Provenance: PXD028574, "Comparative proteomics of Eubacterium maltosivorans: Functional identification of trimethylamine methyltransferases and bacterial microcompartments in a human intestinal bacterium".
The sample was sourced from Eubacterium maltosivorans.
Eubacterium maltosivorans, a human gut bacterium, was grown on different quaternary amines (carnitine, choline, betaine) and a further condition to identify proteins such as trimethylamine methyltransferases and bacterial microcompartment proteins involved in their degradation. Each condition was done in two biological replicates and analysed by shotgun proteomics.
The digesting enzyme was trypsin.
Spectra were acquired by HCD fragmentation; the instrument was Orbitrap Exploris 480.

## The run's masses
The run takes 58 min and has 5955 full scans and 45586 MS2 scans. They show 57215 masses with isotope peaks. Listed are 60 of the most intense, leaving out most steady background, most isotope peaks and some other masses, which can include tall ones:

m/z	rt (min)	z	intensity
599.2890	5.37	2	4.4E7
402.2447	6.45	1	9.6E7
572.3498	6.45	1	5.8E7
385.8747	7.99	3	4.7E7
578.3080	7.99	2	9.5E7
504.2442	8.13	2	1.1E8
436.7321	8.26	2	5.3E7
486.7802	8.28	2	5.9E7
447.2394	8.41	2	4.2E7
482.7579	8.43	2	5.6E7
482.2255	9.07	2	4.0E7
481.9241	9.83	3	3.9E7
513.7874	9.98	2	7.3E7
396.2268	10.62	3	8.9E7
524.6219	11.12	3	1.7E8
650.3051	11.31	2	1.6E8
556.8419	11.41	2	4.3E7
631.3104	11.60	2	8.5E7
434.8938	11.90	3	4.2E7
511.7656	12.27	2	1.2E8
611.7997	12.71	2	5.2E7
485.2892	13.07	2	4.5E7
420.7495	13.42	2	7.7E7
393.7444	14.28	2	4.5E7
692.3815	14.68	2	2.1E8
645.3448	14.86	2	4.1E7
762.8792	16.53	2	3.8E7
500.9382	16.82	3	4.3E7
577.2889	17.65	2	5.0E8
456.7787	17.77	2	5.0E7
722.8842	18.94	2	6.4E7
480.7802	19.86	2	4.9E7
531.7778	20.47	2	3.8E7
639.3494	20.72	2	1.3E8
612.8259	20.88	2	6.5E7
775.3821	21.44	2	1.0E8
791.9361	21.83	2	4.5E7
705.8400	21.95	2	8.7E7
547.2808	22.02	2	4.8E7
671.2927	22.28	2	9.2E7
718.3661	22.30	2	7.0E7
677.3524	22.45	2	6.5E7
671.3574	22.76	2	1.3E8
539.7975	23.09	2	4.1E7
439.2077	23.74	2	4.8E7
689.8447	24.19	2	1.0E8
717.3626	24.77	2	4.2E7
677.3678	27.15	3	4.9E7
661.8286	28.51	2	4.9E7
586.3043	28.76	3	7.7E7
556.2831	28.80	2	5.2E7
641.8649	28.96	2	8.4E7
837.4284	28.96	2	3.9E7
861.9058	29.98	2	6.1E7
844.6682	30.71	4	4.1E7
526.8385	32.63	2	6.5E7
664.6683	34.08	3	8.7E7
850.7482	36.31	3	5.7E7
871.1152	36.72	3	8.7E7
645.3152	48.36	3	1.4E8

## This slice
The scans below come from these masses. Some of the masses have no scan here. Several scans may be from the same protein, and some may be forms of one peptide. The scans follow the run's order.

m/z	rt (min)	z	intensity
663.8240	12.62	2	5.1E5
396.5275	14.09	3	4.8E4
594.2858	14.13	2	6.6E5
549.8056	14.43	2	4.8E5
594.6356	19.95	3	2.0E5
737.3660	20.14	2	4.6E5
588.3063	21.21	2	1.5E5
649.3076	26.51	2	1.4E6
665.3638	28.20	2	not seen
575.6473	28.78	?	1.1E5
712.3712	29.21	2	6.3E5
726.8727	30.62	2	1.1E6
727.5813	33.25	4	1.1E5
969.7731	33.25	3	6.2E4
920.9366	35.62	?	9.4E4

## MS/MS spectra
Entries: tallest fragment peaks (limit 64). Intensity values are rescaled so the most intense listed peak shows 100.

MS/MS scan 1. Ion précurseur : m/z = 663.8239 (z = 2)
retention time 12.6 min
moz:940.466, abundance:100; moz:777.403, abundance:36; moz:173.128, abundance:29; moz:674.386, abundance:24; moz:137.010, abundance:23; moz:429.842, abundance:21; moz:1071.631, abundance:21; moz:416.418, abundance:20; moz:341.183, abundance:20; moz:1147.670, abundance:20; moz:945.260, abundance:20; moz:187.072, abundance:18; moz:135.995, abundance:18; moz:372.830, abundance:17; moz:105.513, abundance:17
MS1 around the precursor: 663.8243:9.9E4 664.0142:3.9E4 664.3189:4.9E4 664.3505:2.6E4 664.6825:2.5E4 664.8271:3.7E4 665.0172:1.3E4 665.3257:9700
Hits:
#1 GETVYTTEEAVK | 90%
Protein: Carbamoyl phosphate synthase large chain (carB, A0A4V1GM06)
Peak identities: [(187.07, "b2"), (777.40, "y7"), (940.47, "y8")]

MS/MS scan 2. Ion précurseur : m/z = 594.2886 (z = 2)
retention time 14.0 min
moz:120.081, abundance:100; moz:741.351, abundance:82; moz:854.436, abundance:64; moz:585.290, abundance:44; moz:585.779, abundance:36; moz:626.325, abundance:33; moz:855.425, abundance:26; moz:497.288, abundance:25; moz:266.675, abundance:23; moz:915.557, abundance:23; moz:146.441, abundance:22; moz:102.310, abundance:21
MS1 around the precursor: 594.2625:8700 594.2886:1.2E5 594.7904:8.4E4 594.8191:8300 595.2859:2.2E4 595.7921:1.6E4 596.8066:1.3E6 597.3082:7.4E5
Hits:
#1 EGFLDEHNVK | 90%
Protein: Carbamoyl phosphate synthase large chain (carB, A0A4V1GM06)
Peak identities: [(120.08, "imm(F)"), (497.29, "y4"), (585.29, "parent-H2O²⁺"), (585.78, "parent-NH3²⁺"), (626.33, "y5"), (741.35, "y6"), (854.44, "y7")]

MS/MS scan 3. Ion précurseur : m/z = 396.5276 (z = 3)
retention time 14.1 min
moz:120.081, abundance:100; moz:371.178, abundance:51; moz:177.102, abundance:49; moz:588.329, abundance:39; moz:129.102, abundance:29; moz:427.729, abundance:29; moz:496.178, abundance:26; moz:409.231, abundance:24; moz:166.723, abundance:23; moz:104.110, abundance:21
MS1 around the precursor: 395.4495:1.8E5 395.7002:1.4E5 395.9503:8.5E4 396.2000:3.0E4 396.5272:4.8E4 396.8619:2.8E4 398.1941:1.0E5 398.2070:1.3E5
Hits:
#1 EGFLDEHNVK | 60%
Protein: Carbamoyl phosphate synthase large chain (carB, A0A4V1GM06), if the peptide is right
Peak identities: [(120.08, "imm(F)"), (129.10, "y1-H2O"), (371.18, "y6²⁺"), (427.73, "y7²⁺"), (496.18, "int DEHN")]

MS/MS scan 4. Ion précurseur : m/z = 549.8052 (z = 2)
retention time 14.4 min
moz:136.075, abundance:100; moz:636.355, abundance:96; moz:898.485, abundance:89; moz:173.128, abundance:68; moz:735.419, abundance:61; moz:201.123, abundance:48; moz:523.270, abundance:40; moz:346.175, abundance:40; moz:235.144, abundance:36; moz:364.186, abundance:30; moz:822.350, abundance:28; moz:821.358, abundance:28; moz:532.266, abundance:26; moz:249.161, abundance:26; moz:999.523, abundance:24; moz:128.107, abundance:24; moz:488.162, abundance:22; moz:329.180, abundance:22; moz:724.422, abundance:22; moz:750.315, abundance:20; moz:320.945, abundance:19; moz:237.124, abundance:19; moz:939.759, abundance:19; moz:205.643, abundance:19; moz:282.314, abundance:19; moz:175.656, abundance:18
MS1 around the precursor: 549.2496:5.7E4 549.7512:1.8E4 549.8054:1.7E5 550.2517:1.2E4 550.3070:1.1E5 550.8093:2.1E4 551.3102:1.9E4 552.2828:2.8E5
Hits:
#1 VTYVISTSTK | 99%
Protein: Carbamoyl phosphate synthase large chain (carB, A0A4V1GM06)
Peak identities: [(136.08, "imm(Y)"), (173.13, "a2"), (201.12, "b2"), (346.18, "b3-H2O"), (364.19, "b3"), (523.27, "y5"), (636.36, "y6"), (735.42, "y7"), (898.49, "y8")]

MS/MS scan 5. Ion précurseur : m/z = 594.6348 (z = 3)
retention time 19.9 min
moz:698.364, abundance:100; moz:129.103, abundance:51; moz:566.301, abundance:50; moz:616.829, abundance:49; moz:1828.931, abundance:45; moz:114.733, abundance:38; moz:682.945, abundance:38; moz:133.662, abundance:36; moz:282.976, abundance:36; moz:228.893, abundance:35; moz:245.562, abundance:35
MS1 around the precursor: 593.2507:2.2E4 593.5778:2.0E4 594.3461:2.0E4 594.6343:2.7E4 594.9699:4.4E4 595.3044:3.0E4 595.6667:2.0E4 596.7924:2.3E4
Hits:
#1 GETVYTTEEAVKVAER | 60%
Protein: Carbamoyl phosphate synthase large chain (carB, A0A4V1GM06), if the peptide is right
Peak identities: [(566.30, "y10²⁺"), (616.83, "y11²⁺"), (698.36, "y12²⁺")]

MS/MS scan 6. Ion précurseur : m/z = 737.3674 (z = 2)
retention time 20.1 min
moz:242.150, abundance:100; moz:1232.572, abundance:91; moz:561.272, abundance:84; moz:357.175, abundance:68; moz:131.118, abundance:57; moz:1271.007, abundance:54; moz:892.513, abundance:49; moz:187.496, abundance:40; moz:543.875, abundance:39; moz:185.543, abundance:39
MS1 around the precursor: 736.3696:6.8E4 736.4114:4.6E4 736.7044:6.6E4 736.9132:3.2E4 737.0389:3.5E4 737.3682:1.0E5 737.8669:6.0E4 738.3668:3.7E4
Hits:
#1 LQDVDTQLGPEMK | 90%
Protein: Carbamoyl phosphate synthase large chain (carB, A0A4V1GM06)
Peak identities: [(242.15, "b2"), (357.18, "b3"), (561.27, "y5"), (1232.57, "y11")]

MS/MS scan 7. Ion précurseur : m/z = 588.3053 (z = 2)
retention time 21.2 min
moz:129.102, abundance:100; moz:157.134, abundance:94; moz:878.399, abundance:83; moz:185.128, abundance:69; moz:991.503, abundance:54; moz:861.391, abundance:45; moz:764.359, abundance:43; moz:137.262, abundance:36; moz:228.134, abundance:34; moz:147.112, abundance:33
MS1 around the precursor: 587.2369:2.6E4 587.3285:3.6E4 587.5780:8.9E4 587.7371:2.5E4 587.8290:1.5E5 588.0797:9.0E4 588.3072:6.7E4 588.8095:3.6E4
Hits:
#1 ALLNC[+71.0371]LESNK | 35%
Protein: Carbamoyl phosphate synthase large chain (carB, A0A4V1GM06), if the peptide is right
Peak identities: [(129.10, "y1-H2O"), (147.11, "y1"), (157.13, "a2"), (185.13, "b2"), (228.13, "int LN"), (764.36, "y6"), (878.40, "y7")]

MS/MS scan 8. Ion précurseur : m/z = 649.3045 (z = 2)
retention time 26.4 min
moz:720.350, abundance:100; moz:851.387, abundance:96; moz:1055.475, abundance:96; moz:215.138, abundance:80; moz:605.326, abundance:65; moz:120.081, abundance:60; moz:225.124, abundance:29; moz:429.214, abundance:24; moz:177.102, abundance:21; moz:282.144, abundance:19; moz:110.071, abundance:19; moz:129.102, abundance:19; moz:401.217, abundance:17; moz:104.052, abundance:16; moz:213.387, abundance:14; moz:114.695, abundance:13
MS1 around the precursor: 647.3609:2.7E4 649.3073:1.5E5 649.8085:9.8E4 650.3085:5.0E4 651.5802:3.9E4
Hits:
#1 ELGFMDSTIER | 90%
Protein: Carbamoyl phosphate synthase large chain (carB, A0A4V1GM06)
Peak identities: [(104.05, "imm(M)"), (120.08, "imm(F)"), (215.14, "a2"), (225.12, "b2-H2O"), (282.14, "b3-H2O"), (429.21, "b4-H2O"), (605.33, "y5"), (720.35, "y6"), (851.39, "y7"), (1055.48, "y9")]

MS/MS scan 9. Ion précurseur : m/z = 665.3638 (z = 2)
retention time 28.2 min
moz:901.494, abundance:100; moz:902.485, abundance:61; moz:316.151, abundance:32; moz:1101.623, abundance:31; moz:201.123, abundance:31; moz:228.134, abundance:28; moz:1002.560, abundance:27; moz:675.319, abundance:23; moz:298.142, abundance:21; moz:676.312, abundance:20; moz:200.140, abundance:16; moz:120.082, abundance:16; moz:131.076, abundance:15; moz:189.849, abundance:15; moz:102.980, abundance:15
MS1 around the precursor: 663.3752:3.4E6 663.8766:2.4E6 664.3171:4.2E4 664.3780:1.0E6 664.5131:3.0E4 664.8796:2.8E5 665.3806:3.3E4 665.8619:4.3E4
Hits:
#1 VTDIPMVNLATR | 90%
Protein: Carbamoyl phosphate synthase large chain (carB, A0A4V1GM06)
Peak identities: [(200.14, "int NL-CO"), (201.12, "b2"), (228.13, "int NL"), (298.14, "b3-H2O"), (316.15, "b3"), (901.49, "y8")]

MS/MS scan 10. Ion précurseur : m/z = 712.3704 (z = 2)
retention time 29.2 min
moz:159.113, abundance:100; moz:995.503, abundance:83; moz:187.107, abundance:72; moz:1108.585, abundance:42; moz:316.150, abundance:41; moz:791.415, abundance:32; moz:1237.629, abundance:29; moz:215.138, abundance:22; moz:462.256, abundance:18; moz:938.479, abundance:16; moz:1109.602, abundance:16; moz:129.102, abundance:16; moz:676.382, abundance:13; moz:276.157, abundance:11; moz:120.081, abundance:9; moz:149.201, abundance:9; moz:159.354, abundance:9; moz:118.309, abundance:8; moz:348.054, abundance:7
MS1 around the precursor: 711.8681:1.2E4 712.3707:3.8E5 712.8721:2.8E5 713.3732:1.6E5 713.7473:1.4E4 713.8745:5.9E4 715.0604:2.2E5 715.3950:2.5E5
Hits:
#1 SVELGFDTLSVEK | 99%
Protein: Carbamoyl phosphate synthase large chain (carB, A0A4V1GM06)
Peak identities: [(120.08, "imm(F)"), (129.10, "y1-H2O"), (159.11, "a2"), (187.11, "b2"), (215.14, "int TL"), (276.16, "y2"), (316.15, "b3"), (462.26, "y4"), (676.38, "y6"), (791.42, "y7"), (938.48, "y8"), (995.50, "y9"), (1108.59, "y10"), (1237.63, "y11")]

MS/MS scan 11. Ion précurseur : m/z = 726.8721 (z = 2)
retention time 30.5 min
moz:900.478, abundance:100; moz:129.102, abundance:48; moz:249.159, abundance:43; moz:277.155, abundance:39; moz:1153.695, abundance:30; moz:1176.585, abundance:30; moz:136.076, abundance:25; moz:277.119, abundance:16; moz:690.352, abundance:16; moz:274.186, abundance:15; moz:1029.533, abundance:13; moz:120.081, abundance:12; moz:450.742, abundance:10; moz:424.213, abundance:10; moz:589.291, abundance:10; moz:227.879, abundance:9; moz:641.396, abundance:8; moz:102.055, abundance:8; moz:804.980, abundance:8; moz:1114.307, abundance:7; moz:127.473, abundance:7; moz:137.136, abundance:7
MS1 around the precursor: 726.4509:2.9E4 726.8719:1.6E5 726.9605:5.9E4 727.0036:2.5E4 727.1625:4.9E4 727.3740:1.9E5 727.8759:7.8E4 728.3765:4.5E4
Hits:
#1 LYFEPLTAEDVR | 99%
Protein: Carbamoyl phosphate synthase large chain (carB, A0A4V1GM06)
Peak identities: [(102.06, "imm(E)"), (120.08, "imm(F)"), (136.08, "imm(Y)"), (249.16, "a2"), (274.19, "y2"), (277.12, "int FE"), (277.16, "b2"), (450.74, "y8²⁺"), (589.29, "y5"), (690.35, "y6"), (900.48, "y8"), (1029.53, "y9"), (1176.59, "y10")]

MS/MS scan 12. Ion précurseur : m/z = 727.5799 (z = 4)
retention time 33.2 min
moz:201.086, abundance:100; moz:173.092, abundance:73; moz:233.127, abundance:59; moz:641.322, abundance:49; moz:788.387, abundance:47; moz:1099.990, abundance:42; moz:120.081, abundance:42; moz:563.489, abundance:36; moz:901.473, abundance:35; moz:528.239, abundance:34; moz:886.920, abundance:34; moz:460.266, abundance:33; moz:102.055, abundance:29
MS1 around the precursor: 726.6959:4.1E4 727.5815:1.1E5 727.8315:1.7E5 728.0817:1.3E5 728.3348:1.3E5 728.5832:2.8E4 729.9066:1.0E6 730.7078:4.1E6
Hits:
#1 AETPYFYSTMDKENEAEIFLDEHK | 90%
Protein: Carbamoyl phosphate synthase large chain (carB, A0A4V1GM06)
Peak identities: [(102.06, "imm(E)"), (120.08, "imm(F)"), (173.09, "a2"), (201.09, "b2"), (528.24, "y4"), (641.32, "y5"), (788.39, "y6"), (901.47, "y7"), (1099.99, "y18²⁺")]

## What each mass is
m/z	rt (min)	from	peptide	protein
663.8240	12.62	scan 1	GETVYTTEEAVK	carB
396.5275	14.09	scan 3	EGFLDEHNVK (uncertain)	carB, if the peptide is right
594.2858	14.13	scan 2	EGFLDEHNVK	carB
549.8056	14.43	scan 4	VTYVISTSTK	carB
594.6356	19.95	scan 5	GETVYTTEEAVKVAER (uncertain)	carB, if the peptide is right
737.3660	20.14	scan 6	LQDVDTQLGPEMK	carB
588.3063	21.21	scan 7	ALLNC[+71.0371]LESNK (only a guess)	carB, if the peptide is right
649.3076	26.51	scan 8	ELGFMDSTIER	carB
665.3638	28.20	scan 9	VTDIPMVNLATR	carB
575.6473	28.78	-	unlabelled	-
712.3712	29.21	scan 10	SVELGFDTLSVEK	carB
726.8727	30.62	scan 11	LYFEPLTAEDVR	carB
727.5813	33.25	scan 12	AETPYFYSTMDKENEAEIFLDEHK	carB
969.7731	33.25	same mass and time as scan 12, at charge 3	AETPYFYSTMDKENEAEIFLDEHK	carB
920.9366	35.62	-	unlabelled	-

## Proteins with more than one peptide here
- Scans 1, 2, 4, 6, 8, 9, 10, 11 and 12: 9 peptides of Carbamoyl phosphate synthase large chain (carB, A0A4V1GM06). These scans cover residues 105-114, 399-411, 491-501, 528-551, 611-622, 687-698, 850-861, 896-908 and 1006-1015 of its 1068 residues. Scans 3, 5 and 7 may belong here too.